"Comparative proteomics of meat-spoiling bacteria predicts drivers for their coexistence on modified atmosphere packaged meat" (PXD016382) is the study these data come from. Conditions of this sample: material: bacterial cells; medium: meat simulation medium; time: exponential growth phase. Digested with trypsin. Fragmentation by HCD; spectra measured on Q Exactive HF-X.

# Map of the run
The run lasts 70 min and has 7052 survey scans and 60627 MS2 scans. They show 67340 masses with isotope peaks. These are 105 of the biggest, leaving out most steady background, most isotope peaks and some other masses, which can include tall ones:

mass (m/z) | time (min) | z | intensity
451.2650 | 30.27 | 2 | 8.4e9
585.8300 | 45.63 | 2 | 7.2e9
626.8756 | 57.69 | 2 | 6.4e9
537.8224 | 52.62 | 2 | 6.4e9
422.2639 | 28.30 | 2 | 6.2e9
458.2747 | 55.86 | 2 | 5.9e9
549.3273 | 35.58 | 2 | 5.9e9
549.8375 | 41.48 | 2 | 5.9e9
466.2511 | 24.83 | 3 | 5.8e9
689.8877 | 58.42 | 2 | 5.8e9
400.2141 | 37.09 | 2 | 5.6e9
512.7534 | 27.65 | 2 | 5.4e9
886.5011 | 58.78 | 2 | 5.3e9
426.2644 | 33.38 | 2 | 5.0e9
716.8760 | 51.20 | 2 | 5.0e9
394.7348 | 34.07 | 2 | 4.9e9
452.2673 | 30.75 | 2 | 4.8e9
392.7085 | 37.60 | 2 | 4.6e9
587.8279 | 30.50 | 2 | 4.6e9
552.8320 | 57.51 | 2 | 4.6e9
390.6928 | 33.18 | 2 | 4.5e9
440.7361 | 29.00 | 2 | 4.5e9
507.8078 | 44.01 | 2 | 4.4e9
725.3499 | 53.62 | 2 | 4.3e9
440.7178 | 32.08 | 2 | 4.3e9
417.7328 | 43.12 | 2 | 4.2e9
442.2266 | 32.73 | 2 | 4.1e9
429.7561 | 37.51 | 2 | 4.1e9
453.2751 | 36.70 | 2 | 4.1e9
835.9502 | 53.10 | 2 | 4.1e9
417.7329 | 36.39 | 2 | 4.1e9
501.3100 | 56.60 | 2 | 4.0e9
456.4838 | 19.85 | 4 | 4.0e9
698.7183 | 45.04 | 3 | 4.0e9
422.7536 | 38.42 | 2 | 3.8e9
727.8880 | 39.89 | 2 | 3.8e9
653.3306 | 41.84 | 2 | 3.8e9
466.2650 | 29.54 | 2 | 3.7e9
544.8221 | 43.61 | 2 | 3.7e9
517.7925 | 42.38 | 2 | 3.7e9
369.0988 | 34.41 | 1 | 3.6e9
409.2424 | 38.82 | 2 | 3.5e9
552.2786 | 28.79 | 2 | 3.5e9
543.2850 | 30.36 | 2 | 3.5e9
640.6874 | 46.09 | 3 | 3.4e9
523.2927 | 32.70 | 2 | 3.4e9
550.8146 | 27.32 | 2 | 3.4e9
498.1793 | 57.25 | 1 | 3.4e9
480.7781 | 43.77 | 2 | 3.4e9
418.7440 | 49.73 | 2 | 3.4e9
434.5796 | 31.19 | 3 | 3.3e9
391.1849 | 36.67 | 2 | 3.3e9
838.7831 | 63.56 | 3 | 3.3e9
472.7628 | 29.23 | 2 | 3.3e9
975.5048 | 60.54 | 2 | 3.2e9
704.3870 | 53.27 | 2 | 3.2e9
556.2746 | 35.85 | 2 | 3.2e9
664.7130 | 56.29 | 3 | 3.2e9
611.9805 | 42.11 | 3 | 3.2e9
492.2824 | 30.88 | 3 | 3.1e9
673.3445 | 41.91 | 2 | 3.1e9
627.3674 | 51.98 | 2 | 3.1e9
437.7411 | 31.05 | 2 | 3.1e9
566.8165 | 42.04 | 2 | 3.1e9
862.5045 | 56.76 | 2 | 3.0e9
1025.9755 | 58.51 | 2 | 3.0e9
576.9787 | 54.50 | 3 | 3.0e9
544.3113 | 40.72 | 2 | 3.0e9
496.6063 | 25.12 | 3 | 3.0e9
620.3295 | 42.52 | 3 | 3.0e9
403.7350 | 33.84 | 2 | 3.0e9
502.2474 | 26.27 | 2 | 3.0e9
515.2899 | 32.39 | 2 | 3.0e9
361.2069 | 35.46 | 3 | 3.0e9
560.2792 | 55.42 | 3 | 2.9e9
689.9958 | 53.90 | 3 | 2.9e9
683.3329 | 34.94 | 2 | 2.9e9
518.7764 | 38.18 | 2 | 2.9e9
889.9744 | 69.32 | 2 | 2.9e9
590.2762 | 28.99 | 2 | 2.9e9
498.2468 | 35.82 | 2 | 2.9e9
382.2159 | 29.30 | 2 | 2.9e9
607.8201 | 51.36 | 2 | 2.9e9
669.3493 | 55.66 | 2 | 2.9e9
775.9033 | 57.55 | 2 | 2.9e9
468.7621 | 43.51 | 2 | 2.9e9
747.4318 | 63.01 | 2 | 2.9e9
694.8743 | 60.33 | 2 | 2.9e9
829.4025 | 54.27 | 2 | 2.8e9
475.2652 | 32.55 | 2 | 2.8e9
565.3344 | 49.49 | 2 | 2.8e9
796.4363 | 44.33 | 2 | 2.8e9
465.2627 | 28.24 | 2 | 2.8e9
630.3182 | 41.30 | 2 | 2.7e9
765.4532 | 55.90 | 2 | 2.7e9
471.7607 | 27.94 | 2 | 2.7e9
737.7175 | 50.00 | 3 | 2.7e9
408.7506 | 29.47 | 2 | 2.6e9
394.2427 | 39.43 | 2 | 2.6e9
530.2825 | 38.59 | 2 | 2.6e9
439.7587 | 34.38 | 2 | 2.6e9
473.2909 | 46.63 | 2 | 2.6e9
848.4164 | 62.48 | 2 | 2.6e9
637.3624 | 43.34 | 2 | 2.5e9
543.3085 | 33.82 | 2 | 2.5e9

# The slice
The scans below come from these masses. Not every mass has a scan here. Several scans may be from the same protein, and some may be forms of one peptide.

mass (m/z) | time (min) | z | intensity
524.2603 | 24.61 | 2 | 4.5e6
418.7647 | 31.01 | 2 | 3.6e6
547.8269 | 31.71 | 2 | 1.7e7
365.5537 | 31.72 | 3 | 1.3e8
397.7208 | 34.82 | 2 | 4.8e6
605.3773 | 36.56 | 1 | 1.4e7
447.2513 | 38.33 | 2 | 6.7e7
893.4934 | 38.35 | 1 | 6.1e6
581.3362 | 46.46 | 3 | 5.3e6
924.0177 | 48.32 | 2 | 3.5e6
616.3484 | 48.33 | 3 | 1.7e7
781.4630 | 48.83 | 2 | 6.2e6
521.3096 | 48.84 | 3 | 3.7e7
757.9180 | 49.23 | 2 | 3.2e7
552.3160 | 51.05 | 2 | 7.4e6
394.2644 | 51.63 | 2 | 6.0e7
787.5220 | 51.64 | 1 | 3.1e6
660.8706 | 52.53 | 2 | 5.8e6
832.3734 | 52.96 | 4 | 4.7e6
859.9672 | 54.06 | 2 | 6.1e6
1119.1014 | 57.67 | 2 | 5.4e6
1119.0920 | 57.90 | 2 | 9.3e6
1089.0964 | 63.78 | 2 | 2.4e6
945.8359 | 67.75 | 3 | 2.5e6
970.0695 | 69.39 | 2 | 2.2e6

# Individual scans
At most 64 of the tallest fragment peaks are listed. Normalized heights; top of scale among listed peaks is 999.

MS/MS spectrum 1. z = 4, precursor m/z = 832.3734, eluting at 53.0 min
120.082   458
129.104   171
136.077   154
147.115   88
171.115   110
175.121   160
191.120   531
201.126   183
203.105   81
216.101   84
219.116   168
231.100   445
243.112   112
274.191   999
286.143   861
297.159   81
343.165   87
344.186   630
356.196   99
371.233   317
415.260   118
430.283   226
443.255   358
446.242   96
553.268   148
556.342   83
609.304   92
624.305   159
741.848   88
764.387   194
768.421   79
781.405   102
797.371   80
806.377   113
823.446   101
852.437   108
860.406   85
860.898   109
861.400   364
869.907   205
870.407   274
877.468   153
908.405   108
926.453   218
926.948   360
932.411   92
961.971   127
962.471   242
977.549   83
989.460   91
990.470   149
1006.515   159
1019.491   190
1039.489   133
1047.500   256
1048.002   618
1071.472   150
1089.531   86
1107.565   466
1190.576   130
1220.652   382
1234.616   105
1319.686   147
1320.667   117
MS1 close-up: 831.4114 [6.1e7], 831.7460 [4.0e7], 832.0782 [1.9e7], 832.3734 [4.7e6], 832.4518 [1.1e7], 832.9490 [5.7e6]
Assigned peaks: y1 at 147.115, y4 at 553.268, y7 at 908.405, y8 at 1071.472, b2 at 219.116, b9 at 852.437, y1-H2O at 129.104, a2 at 191.120, imm(F) at 120.082, imm(Y) at 136.077
Candidates:
1. AFGGTVYGVN(+0.98)TTGHMVDGFDEVYSMHDYQK - 0.50
2. AFGGTVYGVNTTGHMVDGFDEVYSMHDYQK selected as M+1 - 0.10
From: Phosphoglycerate dehydrogenase (KIJ07_06410, A0ABS7V3U0), if the peptide is right

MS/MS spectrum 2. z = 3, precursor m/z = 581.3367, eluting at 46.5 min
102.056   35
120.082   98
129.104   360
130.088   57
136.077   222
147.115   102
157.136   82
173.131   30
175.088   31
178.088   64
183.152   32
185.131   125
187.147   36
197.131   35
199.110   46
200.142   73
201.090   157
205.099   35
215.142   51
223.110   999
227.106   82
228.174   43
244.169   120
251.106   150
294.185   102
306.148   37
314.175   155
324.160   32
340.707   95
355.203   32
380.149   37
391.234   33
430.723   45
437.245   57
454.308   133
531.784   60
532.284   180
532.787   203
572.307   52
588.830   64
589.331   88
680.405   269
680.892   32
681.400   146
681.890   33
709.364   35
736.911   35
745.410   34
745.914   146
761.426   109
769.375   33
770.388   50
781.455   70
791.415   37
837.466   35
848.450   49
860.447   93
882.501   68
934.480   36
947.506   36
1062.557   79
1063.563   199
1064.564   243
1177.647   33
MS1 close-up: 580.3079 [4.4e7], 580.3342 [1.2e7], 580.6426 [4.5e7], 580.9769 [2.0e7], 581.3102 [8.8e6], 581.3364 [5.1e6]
Assigned peaks: y1 at 147.115, y2 at 244.169, y4 at 454.308, y6 at 680.405, y6++ at 340.707, y7 at 781.455, y8 at 882.501, b2 at 228.174, b7 at 761.426, y1-H2O at 129.104, y1-NH3 at 130.088, internal YAA at 306.148, internal PEP at 324.160, internal PEPL at 437.245, imm(E) at 102.056, imm(Y) at 136.077
Candidates:
1. VKYAALDVTTPEPLPK - 0.99
From: Phosphoglycerate dehydrogenase (KIJ07_06410, A0ABS7V3U0)

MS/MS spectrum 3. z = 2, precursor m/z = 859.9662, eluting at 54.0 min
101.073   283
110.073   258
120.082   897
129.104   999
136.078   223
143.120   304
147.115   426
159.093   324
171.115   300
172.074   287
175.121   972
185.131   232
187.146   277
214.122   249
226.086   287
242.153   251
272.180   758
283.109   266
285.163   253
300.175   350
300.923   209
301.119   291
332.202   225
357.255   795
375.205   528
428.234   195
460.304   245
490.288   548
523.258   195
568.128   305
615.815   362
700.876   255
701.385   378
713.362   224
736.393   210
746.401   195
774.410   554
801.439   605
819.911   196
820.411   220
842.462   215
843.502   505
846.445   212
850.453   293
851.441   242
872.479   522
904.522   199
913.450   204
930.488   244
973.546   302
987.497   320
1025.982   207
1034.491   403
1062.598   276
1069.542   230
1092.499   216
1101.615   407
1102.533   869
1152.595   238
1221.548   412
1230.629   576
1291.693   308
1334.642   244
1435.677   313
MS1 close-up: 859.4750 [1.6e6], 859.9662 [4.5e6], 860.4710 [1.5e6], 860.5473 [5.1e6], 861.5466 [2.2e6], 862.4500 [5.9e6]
Assigned peaks: y1 at 175.121, y4 at 490.288, y7 at 801.439, y8 at 872.479, y9 at 987.497, y10 at 1102.533, y11 at 1230.629, y11++ at 615.815, y13++ at 700.876, y14++ at 774.410, b2 at 171.115, b4 at 375.205, b8 at 846.445, y8-NH3++ at 428.234, b3-H2O at 300.175, a2 at 143.120, parent-H2O++ at 850.453, imm(F) at 120.082
Candidates:
1. AVFGLKDDAPVDALMR selected as M+1 - 0.90
From: DNA polymerase I (polA, A0AB35FX16)

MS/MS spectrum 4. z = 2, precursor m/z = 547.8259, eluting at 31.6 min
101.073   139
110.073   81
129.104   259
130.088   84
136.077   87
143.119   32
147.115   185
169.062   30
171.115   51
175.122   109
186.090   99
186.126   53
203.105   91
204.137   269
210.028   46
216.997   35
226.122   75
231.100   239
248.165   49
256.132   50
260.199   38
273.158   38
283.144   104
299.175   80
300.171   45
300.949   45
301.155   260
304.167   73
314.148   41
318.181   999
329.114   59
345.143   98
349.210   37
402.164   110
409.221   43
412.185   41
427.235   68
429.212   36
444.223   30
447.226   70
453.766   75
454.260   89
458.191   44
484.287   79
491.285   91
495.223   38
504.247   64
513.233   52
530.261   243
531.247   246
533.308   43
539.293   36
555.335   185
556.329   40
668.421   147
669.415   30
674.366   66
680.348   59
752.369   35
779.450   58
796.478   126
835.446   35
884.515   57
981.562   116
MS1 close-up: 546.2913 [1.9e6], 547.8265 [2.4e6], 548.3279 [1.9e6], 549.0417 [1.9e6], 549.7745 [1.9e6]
Assigned peaks: y1 at 147.115, y2 at 260.199, y4 at 484.287, y5 at 555.335, y6 at 668.421, y7 at 796.478, y9 at 981.562, y9++ at 491.285, b2 at 171.115, b3 at 299.175, b4 at 427.235, b8 at 835.446, y1-H2O at 129.104, y1-NH3 at 130.088, y7-NH3 at 779.450, y8-H2O++ at 453.766, y8-NH3++ at 454.260, b4-H2O at 409.221, a2 at 143.119, internal GQQ at 314.148, imm(Q) at 101.073, imm(H) at 110.073
Candidates:
1. IGQQIASHIK - 0.99
From: Phosphoglycerate dehydrogenase (KIJ07_06410, A0ABS7V3U0)

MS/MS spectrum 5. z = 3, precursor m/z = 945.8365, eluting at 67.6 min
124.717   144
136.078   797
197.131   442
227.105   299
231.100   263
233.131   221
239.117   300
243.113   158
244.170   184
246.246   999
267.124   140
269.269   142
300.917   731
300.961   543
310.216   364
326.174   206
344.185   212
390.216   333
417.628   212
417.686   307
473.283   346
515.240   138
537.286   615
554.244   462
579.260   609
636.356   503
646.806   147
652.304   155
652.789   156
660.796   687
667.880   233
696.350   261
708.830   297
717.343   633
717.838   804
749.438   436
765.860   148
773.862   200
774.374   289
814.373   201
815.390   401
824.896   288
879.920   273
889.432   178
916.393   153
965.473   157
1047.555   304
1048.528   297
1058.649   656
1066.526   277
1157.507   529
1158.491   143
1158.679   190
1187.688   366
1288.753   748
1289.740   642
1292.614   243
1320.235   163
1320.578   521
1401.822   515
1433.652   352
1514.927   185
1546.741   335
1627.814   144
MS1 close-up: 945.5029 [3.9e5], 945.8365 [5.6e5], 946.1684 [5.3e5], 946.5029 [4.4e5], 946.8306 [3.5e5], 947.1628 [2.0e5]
Assigned peaks: y4 at 390.216, y5 at 537.286, y6 at 636.356, y7 at 749.438, y9++ at 473.283, y10 at 1058.649, y11 at 1187.688, y12 at 1288.753, y13 at 1401.822, y14 at 1514.927, b2 at 239.117, b4 at 554.244, b6 at 814.373, b8++ at 515.240, b9 at 1157.507, b9++ at 579.260, b10 at 1320.578, b10++ at 660.796, b11 at 1433.652, b11++ at 717.343, b12 at 1546.741, b12++ at 773.862, b11-NH3++ at 708.830, b13-H2O++ at 815.390, b14-H2O++ at 879.920, internal PV at 197.131, internal EP at 227.105, internal TE at 231.100, internal NQ at 243.113, internal LPV at 310.216, internal ITE-H2O at 326.174, internal ITE at 344.185, imm(Y) at 136.078
Candidates:
1. THWEPYTNQYLITELPVLVFGTGR selected as M+1 - 0.99
From: Phosphoglycerate dehydrogenase (KIJ07_06410, A0ABS7V3U0)

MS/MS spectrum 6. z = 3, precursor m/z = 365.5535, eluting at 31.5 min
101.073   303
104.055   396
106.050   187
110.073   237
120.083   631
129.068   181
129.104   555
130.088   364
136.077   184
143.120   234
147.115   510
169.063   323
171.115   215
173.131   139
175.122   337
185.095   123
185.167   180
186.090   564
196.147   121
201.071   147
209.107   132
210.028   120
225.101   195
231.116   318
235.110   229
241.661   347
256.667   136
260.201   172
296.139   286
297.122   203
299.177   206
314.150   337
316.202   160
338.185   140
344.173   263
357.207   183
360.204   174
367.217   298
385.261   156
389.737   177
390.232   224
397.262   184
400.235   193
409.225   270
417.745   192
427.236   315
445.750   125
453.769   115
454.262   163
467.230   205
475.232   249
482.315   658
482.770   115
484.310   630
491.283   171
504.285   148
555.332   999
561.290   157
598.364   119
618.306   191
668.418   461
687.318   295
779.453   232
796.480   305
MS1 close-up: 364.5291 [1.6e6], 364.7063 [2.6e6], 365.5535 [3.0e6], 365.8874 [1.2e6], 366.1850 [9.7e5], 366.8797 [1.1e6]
Same neutral mass as scan 4, at another charge and at about the same time. Shared peaks include scan 4's b3, b4, y1, y2, y5, y6, y7 and y9++.
Assigned peaks: y1 at 147.115, y2 at 260.201, y3 at 397.262, y5 at 555.332, y6 at 668.418, y7 at 796.480, y9++ at 491.283, b2 at 171.115, b3 at 299.177, b4 at 427.236, y1-H2O at 129.104, y1-NH3 at 130.088, y7-NH3 at 779.453, y7-H2O++ at 389.737, y7-NH3++ at 390.232, y8-H2O++ at 453.769, y8-NH3++ at 454.262, y9-NH3++ at 482.770, b4-H2O at 409.225, a2 at 143.120, internal ASH at 296.139, internal GQQ at 314.150, internal SHI at 338.185, imm(Q) at 101.073, imm(H) at 110.073
Candidates:
1. IGQQIASHIK - 0.99
From: Phosphoglycerate dehydrogenase (KIJ07_06410, A0ABS7V3U0)

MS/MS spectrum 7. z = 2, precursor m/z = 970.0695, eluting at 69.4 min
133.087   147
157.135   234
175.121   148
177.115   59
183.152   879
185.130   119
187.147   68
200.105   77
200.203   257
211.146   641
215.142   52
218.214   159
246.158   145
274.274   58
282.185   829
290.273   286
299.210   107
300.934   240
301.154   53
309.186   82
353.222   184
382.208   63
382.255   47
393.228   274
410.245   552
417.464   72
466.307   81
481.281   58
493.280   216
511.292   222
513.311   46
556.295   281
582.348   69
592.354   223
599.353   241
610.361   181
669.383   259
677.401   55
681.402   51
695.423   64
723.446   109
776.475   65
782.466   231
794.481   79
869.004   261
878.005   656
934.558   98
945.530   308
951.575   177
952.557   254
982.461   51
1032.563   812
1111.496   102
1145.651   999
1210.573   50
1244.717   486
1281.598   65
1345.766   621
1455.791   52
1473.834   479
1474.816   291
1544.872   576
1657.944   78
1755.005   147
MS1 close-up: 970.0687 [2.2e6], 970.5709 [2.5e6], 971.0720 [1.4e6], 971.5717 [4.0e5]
Assigned peaks: y1 at 175.121, y2 at 246.158, y3 at 393.228, y4 at 556.295, y5 at 669.383, y6 at 782.466, y7 at 945.530, y8 at 1032.563, y9 at 1145.651, y10 at 1244.717, y11 at 1345.766, y12 at 1473.834, y13 at 1544.872, y14 at 1657.944, y15 at 1755.005, y15++ at 878.005, y16++ at 934.558, b2 at 185.130, b3 at 282.185, b5 at 466.307, b7 at 695.423, b8 at 794.481, y15-H2O++ at 869.004, b7-H2O at 677.401, b8-H2O at 776.475, a2 at 157.135, internal IP-CO at 183.152, internal AQ at 200.105, internal IP at 211.146, internal AQT at 301.154, internal PIAQ at 410.245, internal PIAQT at 511.292, internal PIAQTV at 610.361
Candidates:
1. AIPIAQTVLSYILYFAR - 0.99
From: Phosphoglycerate dehydrogenase (KIJ07_06410, A0ABS7V3U0)

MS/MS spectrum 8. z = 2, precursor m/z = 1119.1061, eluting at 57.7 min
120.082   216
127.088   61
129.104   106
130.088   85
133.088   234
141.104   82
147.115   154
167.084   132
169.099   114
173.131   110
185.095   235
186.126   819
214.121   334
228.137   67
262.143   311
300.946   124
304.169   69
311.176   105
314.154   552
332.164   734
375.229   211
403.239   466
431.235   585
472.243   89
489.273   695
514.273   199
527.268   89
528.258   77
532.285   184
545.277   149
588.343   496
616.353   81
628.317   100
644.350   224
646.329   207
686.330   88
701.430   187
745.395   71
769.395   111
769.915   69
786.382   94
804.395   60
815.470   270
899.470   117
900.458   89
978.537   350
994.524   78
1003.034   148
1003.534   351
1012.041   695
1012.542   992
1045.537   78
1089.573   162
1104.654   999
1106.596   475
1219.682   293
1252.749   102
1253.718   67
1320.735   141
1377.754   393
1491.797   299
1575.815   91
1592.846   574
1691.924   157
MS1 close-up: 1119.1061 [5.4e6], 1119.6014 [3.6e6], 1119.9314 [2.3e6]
Assigned peaks: y1 at 147.115, y2 at 262.143, y3 at 375.229, y4 at 489.273, y5 at 588.343, y6 at 701.430, y7 at 815.470, y8 at 978.537, y9 at 1106.596, y10 at 1219.682, y11 at 1320.735, y12 at 1377.754, y13 at 1491.797, y14 at 1592.846, y15 at 1691.924, y18++ at 1012.041, b2 at 214.121, b3 at 311.176, b5 at 545.277, b6 at 644.350, b7 at 745.395, y1-H2O at 129.104, y1-NH3 at 130.088, y4-NH3 at 472.243, y9-NH3 at 1089.573, y14-NH3 at 1575.815, y18-H2O++ at 1003.034, y18-NH3++ at 1003.534, b5-H2O at 527.268, b5-NH3 at 528.258, a2 at 186.126, a6 at 616.353, internal PS-H2O at 167.084, internal PS at 185.095, internal NI at 228.137, internal PSF-H2O at 314.154, internal PSF at 332.164, internal VPSF at 431.235, internal PSFVT at 532.285, internal PSFVTN at 646.329, imm(F) at 120.082, y18++ isotope at 1012.542
Candidates:
1. NVPSFVTNGTIQYNIVNLDK selected as M+1 - 0.99
From: Phosphoglycerate dehydrogenase (KIJ07_06410, A0ABS7V3U0)

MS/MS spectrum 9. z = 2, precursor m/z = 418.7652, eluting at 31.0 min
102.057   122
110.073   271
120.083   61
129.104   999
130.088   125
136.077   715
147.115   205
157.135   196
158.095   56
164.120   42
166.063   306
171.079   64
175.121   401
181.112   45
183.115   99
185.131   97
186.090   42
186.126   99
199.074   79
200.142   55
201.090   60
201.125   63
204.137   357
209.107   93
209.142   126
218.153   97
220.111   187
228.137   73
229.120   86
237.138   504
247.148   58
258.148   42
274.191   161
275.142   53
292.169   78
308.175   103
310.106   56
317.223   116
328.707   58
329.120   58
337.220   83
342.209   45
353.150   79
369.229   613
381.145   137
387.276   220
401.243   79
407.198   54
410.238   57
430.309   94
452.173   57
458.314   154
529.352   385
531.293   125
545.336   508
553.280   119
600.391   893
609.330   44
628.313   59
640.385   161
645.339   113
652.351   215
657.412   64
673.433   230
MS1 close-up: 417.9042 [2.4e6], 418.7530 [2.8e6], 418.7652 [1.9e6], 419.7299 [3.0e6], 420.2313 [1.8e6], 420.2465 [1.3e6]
Assigned peaks: y1 at 175.121, y5 at 529.352, y6 at 600.391, y7++ at 369.229, b2 at 237.138, b3 at 308.175, y1-NH3 at 158.095, a2 at 209.142, imm(H) at 110.073
Candidates:
1. VHAGLLAR - 0.99
From: Bifunctional purine biosynthesis protein PurH (purH, A0AB35FZ29)

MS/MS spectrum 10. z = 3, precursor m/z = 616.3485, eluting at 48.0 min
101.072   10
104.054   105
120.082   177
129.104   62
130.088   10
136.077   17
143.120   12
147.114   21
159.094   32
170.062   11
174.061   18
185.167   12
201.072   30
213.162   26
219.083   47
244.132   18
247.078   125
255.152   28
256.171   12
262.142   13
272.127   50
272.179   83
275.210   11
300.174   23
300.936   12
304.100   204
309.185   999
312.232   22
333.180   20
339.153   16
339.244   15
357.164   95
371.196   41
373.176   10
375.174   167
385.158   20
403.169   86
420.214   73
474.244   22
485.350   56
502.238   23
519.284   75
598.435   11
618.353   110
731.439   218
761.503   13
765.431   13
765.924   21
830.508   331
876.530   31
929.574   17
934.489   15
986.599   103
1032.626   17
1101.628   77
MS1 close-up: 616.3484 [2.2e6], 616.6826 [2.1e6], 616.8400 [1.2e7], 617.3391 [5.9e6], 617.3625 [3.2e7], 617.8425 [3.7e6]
Assigned peaks: y1 at 147.114, y2 at 275.210, y4 at 485.350, y5 at 598.435, y6 at 761.503, y7 at 876.530, y9 at 1032.626, b2 at 300.174, y1-H2O at 129.104, y1-NH3 at 130.088, y14-H2O++ at 765.431, y14-NH3++ at 765.924, a2 at 272.179, imm(Q) at 101.072, imm(Y) at 136.077, imm(W) at 159.094
Candidates:
1. WIQTQSAGVDYLPLKK - 0.90
From: Phosphoglycerate dehydrogenase (KIJ07_06410, A0ABS7V3U0)

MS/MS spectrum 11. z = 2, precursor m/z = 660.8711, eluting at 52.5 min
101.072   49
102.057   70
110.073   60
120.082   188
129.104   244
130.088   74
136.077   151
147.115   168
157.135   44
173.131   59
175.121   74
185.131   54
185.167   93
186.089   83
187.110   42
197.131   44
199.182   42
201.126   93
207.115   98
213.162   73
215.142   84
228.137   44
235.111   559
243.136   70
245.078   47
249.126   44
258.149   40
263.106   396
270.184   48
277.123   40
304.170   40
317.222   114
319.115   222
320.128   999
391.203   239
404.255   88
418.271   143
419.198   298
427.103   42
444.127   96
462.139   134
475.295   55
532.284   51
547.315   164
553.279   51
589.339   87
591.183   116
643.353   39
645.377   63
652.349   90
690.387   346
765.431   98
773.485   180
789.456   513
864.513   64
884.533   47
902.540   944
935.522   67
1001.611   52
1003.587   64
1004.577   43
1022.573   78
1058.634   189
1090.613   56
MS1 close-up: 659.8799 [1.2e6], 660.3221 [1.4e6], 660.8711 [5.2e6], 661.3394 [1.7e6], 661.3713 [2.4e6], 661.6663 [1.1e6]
Assigned peaks: y1 at 147.115, y3 at 317.222, y4 at 404.255, y5 at 475.295, y6 at 589.339, y7 at 690.387, y8 at 789.456, y9 at 902.540, y10 at 1001.611, y11 at 1058.634, b2 at 263.106, b3 at 320.128, b4 at 419.198, b5 at 532.284, y1-H2O at 129.104, y1-NH3 at 130.088, y9-H2O at 884.533, a2 at 235.111, a4 at 391.203, internal VT-CO at 173.131, internal VI-CO at 185.167, internal NA at 186.089, internal VT at 201.126, internal VI at 213.162, internal SGL at 258.149, internal GVI at 270.184, internal FGV at 304.170, imm(F) at 120.082
Candidates:
1. DFGVIVTNASGLK - 0.99
From: Phosphoglycerate dehydrogenase (KIJ07_06410, A0ABS7V3U0)

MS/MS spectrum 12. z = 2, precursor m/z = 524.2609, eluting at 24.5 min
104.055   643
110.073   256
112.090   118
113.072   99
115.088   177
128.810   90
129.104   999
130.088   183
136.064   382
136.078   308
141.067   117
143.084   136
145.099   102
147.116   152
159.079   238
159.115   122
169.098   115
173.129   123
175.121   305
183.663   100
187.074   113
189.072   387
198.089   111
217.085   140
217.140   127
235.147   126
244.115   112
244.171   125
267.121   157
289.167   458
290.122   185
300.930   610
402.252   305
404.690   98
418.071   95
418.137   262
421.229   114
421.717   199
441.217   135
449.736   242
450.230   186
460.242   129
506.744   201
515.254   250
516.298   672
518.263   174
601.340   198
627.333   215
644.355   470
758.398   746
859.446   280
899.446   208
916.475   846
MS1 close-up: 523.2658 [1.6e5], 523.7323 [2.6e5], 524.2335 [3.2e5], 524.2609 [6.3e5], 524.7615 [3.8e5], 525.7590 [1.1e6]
Assigned peaks: y1 at 175.121, y2 at 289.167, y3 at 402.252, y4 at 516.298, y5 at 644.355, y6 at 758.398, y7 at 859.446, y8 at 916.475, b2 at 189.072, b3 at 290.122, y5-NH3 at 627.333, y7-H2O++ at 421.229, y7-NH3++ at 421.717, y8-NH3 at 899.446, y8-H2O++ at 449.736, y8-NH3++ at 450.230, parent-H2O++ at 515.254, internal GT-H2O at 141.067, internal GT at 159.079, imm(M) at 104.055
Candidates:
1. MGTNQNLNR - 0.99
From: Amino acid permease (KII88_09165, A0AB35G130)

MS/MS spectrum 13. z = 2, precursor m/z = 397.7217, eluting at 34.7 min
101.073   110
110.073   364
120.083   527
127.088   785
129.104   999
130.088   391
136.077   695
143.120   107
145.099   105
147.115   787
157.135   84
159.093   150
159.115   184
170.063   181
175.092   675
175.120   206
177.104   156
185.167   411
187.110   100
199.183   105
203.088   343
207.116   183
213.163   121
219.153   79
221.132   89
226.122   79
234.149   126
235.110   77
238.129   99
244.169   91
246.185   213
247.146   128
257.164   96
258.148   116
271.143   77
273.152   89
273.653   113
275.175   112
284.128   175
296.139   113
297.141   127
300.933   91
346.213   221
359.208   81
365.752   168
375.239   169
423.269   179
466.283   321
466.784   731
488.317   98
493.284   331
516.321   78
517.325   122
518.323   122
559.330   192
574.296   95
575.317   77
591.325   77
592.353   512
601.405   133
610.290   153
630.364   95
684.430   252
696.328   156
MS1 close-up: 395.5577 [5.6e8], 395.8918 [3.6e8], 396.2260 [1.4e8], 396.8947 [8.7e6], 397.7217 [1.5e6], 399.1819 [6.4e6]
Assigned peaks: y1 at 147.115, y2 at 275.175, y3 at 346.213, y4 at 493.284, y4++ at 247.146, y5 at 592.353, b2 at 203.088, y1-H2O at 129.104, y1-NH3 at 130.088, y2-H2O at 257.164, y2-NH3 at 258.148, a2 at 175.092, imm(Q) at 101.073, imm(F) at 120.083
Candidates:
1. AMVFAQK - 0.99
From: Bifunctional purine biosynthesis protein PurH (purH, A0AB35FZ29)

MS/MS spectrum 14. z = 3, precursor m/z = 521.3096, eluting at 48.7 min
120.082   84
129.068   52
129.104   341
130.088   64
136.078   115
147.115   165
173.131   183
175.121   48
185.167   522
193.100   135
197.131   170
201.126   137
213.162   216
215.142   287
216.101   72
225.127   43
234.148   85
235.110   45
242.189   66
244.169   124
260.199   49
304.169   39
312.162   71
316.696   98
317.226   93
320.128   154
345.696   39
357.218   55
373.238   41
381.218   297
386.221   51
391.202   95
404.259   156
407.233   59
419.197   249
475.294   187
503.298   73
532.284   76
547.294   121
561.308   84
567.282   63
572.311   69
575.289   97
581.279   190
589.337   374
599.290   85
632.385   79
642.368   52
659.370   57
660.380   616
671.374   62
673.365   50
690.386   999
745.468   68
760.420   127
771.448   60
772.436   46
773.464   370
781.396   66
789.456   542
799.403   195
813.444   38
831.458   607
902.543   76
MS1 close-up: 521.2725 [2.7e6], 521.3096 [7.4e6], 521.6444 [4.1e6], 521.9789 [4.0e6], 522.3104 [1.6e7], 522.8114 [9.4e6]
Relative to scan 11, this peptide measures about 241.18 Da heavier. Shared peaks include that scan's y1, y3, y4, y5, y6, y7, y8 and y9. Shifted by that mass: scan 11's b3 to 561.308 (b5 here), b4 to 660.380 (b6 here), b5 to 773.464 (b7 here).
Assigned peaks: y1 at 147.115, y2 at 260.199, y3 at 317.226, y4 at 404.259, y5 at 475.294, y6 at 589.337, y7 at 690.386, y7++ at 345.696, y8 at 789.456, y9 at 902.543, b2 at 242.189, b3 at 357.218, b5 at 561.308, b6 at 660.380, b7 at 773.464, y1-H2O at 129.104, y1-NH3 at 130.088, y6-NH3 at 572.311, y7-NH3 at 673.365, y8-H2O at 771.448, y8-NH3 at 772.436, b6-H2O at 642.368, a6 at 632.385, a7 at 745.468, internal ASG at 216.101, internal FGV at 304.169, internal DFG at 320.128, internal KDF at 391.202, internal DFGV at 419.197, imm(F) at 120.082
Candidates:
1. LKDFGVIVTNASGLK - 0.99
From: Phosphoglycerate dehydrogenase (KIJ07_06410, A0ABS7V3U0)

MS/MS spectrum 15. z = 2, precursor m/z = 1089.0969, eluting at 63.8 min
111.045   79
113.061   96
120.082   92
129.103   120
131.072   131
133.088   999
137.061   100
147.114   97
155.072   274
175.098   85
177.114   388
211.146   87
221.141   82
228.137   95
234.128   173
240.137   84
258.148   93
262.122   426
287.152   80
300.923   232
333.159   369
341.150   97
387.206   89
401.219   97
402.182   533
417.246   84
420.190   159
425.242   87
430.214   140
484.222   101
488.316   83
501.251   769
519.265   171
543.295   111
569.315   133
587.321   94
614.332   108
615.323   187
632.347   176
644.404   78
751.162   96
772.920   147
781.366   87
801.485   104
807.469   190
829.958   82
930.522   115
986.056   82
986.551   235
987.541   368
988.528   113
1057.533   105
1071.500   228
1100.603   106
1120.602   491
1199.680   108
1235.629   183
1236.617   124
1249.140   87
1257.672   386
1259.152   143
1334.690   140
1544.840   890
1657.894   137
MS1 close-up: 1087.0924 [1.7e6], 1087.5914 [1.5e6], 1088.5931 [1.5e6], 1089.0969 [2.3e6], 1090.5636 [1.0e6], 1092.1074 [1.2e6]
Assigned peaks: y1 at 147.114, y4 at 488.316, y6 at 644.404, y7 at 807.469, y10 at 1120.602, y11 at 1235.629, y12 at 1334.690, y14 at 1544.840, y14++ at 772.920, b2 at 262.122, b3 at 333.159, b4 at 420.190, b5 at 519.265, b6 at 632.347, y1-H2O at 129.103, y2-H2O at 258.148, b4-H2O at 402.182, b5-H2O at 501.251, b6-H2O at 614.332, b6-NH3 at 615.323, a2 at 234.128, internal LP at 211.146, internal PIVD at 425.242, imm(F) at 120.082
Candidates:
1. NFASVLPIVDPTDYGVVIEK selected as M+1 - 0.99
From: Bifunctional purine biosynthesis protein PurH (purH, A0AB35FZ29)

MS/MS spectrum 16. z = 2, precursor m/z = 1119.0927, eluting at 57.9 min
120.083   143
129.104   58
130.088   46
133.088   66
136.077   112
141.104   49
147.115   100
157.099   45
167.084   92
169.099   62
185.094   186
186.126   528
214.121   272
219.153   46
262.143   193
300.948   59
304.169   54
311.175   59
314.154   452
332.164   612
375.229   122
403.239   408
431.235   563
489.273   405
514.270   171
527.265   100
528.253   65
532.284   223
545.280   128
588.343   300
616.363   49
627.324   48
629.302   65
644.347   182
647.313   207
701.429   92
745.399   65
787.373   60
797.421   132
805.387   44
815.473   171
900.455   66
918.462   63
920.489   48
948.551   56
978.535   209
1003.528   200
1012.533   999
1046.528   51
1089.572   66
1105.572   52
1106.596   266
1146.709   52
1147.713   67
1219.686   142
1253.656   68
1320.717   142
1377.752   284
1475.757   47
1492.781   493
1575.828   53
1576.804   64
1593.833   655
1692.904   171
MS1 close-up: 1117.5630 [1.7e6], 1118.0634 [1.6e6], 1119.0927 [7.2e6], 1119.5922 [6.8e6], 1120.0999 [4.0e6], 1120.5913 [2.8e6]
Assigned peaks: y1 at 147.115, y2 at 262.143, y3 at 375.229, y4 at 489.273, y5 at 588.343, y6 at 701.429, y7 at 815.473, y8 at 978.535, y9 at 1106.596, y10 at 1219.686, y12 at 1377.752, y13 at 1492.781, y14 at 1593.833, y14++ at 797.421, y15 at 1692.904, y16++ at 920.489, y18++ at 1012.533, b2 at 214.121, b3 at 311.175, b5 at 545.280, b6 at 644.347, b7 at 745.399, y1-H2O at 129.104, y1-NH3 at 130.088, y9-NH3 at 1089.572, y13-NH3 at 1475.757, y14-H2O at 1575.828, y14-NH3 at 1576.804, y18-H2O++ at 1003.528, b5-H2O at 527.265, b5-NH3 at 528.253, b6-NH3 at 627.324, a2 at 186.126, internal PS-CO at 157.099, internal PS-H2O at 167.084, internal PS at 185.094, internal PSF-H2O at 314.154, internal PSF at 332.164, internal VPSF at 431.235, internal PSFVT at 532.284, internal PSFVTN(+0.98) at 647.313, imm(F) at 120.083, imm(Y) at 136.077
Candidates:
1. NVPSFVTN(+0.98)GTIQYNIVNLDK - 0.99
From: Phosphoglycerate dehydrogenase (KIJ07_06410, A0ABS7V3U0)

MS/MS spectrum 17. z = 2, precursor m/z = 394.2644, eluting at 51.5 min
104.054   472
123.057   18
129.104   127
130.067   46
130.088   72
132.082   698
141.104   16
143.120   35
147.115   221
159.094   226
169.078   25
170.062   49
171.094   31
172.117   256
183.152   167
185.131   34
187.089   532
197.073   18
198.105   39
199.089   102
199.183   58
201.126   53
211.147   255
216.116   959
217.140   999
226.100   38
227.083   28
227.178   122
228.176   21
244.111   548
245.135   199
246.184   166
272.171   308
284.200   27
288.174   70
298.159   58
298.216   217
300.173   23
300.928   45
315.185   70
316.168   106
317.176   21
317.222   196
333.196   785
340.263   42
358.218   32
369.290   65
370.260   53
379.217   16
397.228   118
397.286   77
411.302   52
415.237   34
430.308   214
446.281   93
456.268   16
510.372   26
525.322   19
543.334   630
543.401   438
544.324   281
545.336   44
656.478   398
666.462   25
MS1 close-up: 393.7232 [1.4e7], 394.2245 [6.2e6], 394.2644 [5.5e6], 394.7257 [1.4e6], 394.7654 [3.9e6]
Assigned peaks: y1 at 147.115, y2 at 246.184, y3 at 317.222, y4 at 430.308, y6 at 656.478, b2 at 245.135, b3 at 358.218, y1-H2O at 129.104, y1-NH3 at 130.088, a2 at 217.140, internal LAV at 284.200, internal LLA at 298.216, internal LLL at 340.263, internal LLAV at 397.286, internal LLLA at 411.302, imm(M) at 104.054
Candidates:
1. MLLLAVK - 0.99
From: Phosphoglycerate dehydrogenase (KIJ07_06410, A0ABS7V3U0)

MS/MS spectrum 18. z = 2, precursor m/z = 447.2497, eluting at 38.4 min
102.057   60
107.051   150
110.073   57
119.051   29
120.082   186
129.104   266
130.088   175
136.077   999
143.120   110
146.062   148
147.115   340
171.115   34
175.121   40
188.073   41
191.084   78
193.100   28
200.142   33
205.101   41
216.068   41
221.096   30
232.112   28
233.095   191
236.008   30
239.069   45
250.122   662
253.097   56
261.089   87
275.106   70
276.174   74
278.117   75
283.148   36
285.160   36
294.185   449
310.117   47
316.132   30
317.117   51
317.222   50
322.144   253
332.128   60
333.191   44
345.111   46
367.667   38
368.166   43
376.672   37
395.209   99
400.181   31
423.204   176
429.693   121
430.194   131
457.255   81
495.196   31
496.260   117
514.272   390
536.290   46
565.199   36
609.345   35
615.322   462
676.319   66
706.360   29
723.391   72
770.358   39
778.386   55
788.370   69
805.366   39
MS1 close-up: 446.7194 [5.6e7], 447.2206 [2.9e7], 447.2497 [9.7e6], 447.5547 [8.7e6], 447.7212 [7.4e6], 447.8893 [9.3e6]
Assigned peaks: y1 at 175.121, y3 at 333.191, y4 at 496.260, y5 at 609.345, y6 at 723.391, b2 at 171.115, b3 at 285.160, y6-NH3 at 706.360, b6-NH3 at 615.322, a2 at 143.120, internal YAS at 322.144, imm(Y) at 136.077
Candidates:
1. GLNIYASR - 0.98
From: Phosphoglycerate dehydrogenase (KIJ07_06410, A0ABS7V3U0)
Likely also present: HDGILEDEDGIK [z=3] - y1 at 147.115, b2 at 253.097, b3 at 310.117, y3 at 317.222, b4 at 423.204, b5 at 536.290, y7 at 805.366

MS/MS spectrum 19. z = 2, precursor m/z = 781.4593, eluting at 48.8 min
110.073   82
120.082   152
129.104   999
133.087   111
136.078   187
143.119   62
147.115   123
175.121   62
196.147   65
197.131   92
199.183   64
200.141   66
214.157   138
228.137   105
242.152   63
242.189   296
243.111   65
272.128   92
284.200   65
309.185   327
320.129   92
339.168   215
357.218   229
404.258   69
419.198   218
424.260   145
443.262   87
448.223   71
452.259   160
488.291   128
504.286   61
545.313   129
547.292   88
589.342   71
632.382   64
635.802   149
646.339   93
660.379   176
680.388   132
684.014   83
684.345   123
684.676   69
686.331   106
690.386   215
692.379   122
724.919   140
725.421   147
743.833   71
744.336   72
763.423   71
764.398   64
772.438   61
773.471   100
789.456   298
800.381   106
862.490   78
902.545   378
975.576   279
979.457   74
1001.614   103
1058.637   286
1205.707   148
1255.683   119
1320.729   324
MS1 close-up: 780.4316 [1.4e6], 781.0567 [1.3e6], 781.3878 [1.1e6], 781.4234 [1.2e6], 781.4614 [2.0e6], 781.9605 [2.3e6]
The same neutral mass as scan 14, in a different charge state and at about the same time. The peaks in common include that scan's b6, b7, y1, y4, y6, y7, y8 and y9.
Assigned peaks: y1 at 147.115, y4 at 404.258, y6 at 589.342, y7 at 690.386, y8 at 789.456, y9 at 902.545, y10 at 1001.614, y11 at 1058.637, y12 at 1205.707, y13 at 1320.729, y14++ at 724.919, b2 at 242.189, b3 at 357.218, b4 at 504.286, b6 at 660.379, b7 at 773.471, y1-H2O at 129.104, y8-NH3 at 772.438, y9-NH3++ at 443.262, a6 at 632.382, internal DFG at 320.129, internal DFGV at 419.198, internal KDFG at 448.223, imm(F) at 120.082, y14++ isotope at 725.421
Candidates:
1. LKDFGVIVTNASGLK - 0.99
From: Phosphoglycerate dehydrogenase (KIJ07_06410, A0ABS7V3U0)

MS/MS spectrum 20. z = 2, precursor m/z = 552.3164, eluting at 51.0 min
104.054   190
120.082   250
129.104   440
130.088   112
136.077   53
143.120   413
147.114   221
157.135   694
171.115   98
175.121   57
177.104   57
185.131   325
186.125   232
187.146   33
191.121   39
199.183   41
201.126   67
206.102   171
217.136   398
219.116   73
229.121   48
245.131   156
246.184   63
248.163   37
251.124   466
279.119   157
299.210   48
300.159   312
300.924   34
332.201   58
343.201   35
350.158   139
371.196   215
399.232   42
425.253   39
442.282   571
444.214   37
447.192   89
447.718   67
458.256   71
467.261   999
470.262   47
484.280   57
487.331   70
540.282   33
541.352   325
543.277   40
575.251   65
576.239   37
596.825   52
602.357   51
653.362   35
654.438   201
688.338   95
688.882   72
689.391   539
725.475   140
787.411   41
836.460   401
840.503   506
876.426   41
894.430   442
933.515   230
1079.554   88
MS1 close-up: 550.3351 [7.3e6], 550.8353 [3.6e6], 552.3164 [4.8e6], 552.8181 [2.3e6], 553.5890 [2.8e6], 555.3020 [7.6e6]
Assigned peaks: y1 at 147.114, y2 at 246.184, y4 at 487.331, y5 at 602.357, y6 at 689.391, y7 at 836.460, y8 at 933.515, y8++ at 467.261, b2 at 171.115, y1-H2O at 129.104, y1-NH3 at 130.088, y8-H2O++ at 458.256, a2 at 143.120, internal SDQL at 444.214, internal PFSD at 447.192, internal PFSDQ at 575.251, internal PFSDQL at 688.338, imm(F) at 120.082
Candidates:
1. GLPFSDQLVK - 0.99
From: Amino acid permease (KII88_09165, A0AB35G130)

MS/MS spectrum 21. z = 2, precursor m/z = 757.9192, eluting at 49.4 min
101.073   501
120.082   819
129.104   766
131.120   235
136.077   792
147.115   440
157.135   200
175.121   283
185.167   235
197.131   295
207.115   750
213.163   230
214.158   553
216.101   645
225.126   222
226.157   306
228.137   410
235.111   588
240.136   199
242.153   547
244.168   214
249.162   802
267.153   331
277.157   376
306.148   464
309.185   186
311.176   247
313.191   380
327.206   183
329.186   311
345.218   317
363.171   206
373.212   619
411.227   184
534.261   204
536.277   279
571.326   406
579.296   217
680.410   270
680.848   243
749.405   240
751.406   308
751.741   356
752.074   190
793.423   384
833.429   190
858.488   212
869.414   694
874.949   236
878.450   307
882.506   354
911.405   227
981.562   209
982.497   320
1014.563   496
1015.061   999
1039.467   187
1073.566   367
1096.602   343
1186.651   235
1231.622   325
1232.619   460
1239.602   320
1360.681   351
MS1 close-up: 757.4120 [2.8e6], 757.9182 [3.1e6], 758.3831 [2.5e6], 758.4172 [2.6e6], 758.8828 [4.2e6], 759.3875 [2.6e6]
Relative to scan 2, this peptide measures about 227.16 Da lighter. Shared peaks include that scan's y1, y2, y6 and y8. Shifted by that mass: that scan's b7 to 534.261 (b5 here).
Assigned peaks: y1 at 147.115, y2 at 244.168, y6 at 680.410, y8 at 882.506, y9 at 981.562, y10 at 1096.602, b2 at 235.111, b3 at 306.148, b5 at 534.261, y1-H2O at 129.104, y2-H2O at 226.157, a2 at 207.115, parent-NH3++ at 749.405, imm(Y) at 136.077
Candidates:
1. YAALDVTTPEPLPK - 0.99
From: Phosphoglycerate dehydrogenase (KIJ07_06410, A0ABS7V3U0)
Likely also present: IYEQLGFEYPEK [z=2] - b2 at 277.157, y3 at 373.212, y4 at 536.277, y7 at 869.414, y8 at 982.497, y10 at 1239.602

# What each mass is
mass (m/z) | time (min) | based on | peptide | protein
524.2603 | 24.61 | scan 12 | MGTNQNLNR | Amino acid permease (A0AB35G130)
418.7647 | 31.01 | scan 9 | VHAGLLAR | purH
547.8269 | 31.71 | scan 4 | IGQQIASHIK | Phosphoglycerate dehydrogenase (A0ABS7V3U0)
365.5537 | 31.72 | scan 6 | IGQQIASHIK | Phosphoglycerate dehydrogenase (A0ABS7V3U0)
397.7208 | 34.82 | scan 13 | AMVFAQK | purH
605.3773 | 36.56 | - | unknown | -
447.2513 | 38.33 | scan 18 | GLNIYASR | Phosphoglycerate dehydrogenase (A0ABS7V3U0)
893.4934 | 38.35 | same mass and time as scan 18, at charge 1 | GLNIYASR | Phosphoglycerate dehydrogenase (A0ABS7V3U0)
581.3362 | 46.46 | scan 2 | VKYAALDVTTPEPLPK | Phosphoglycerate dehydrogenase (A0ABS7V3U0)
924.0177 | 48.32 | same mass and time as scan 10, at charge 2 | WIQTQSAGVDYLPLKK | Phosphoglycerate dehydrogenase (A0ABS7V3U0)
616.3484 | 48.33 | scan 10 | WIQTQSAGVDYLPLKK | Phosphoglycerate dehydrogenase (A0ABS7V3U0)
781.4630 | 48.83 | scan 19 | LKDFGVIVTNASGLK | Phosphoglycerate dehydrogenase (A0ABS7V3U0)
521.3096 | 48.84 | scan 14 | LKDFGVIVTNASGLK | Phosphoglycerate dehydrogenase (A0ABS7V3U0)
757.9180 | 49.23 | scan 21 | YAALDVTTPEPLPK | Phosphoglycerate dehydrogenase (A0ABS7V3U0)
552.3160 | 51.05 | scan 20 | GLPFSDQLVK | Amino acid permease (A0AB35G130)
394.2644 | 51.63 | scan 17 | MLLLAVK | Phosphoglycerate dehydrogenase (A0ABS7V3U0)
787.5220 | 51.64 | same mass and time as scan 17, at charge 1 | MLLLAVK | Phosphoglycerate dehydrogenase (A0ABS7V3U0)
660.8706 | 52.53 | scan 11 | DFGVIVTNASGLK | Phosphoglycerate dehydrogenase (A0ABS7V3U0)
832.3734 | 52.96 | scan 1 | AFGGTVYGVN(+0.98)TTGHMVDGFDEVYSMHDYQK (uncertain) | Phosphoglycerate dehydrogenase (A0ABS7V3U0), if the peptide is right
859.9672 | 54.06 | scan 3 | AVFGLKDDAPVDALMR selected as M+1 | polA
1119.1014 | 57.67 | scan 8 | NVPSFVTNGTIQYNIVNLDK selected as M+1 | Phosphoglycerate dehydrogenase (A0ABS7V3U0)
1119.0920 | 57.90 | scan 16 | NVPSFVTN(+0.98)GTIQYNIVNLDK | Phosphoglycerate dehydrogenase (A0ABS7V3U0)
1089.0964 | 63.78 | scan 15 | NFASVLPIVDPTDYGVVIEK selected as M+1 | purH
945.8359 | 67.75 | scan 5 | THWEPYTNQYLITELPVLVFGTGR selected as M+1 | Phosphoglycerate dehydrogenase (A0ABS7V3U0)
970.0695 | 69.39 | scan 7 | AIPIAQTVLSYILYFAR | Phosphoglycerate dehydrogenase (A0ABS7V3U0)

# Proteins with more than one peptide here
- Scans 2, 4, 5, 6, 7, 8, 10, 11, 14, 16, 17, 18, 19 and 21: 11 peptides of Phosphoglycerate dehydrogenase (KIJ07_06410, A0ABS7V3U0). These scans cover residues 1-7, 62-151, 240-255 and 292-311 of its 313 residues. Scan 1 may belong here too.
- Scans 9, 13 and 15: 3 peptides of Bifunctional purine biosynthesis protein PurH (purH, A0AB35FZ29). These scans cover residues 69-76, 136-155 and 396-402 of its 508 residues.
- Scans 12 and 20: 2 peptides of Amino acid permease (KII88_09165, A0AB35G130). These scans cover residues 1-9 and 315-324 of its 440 residues.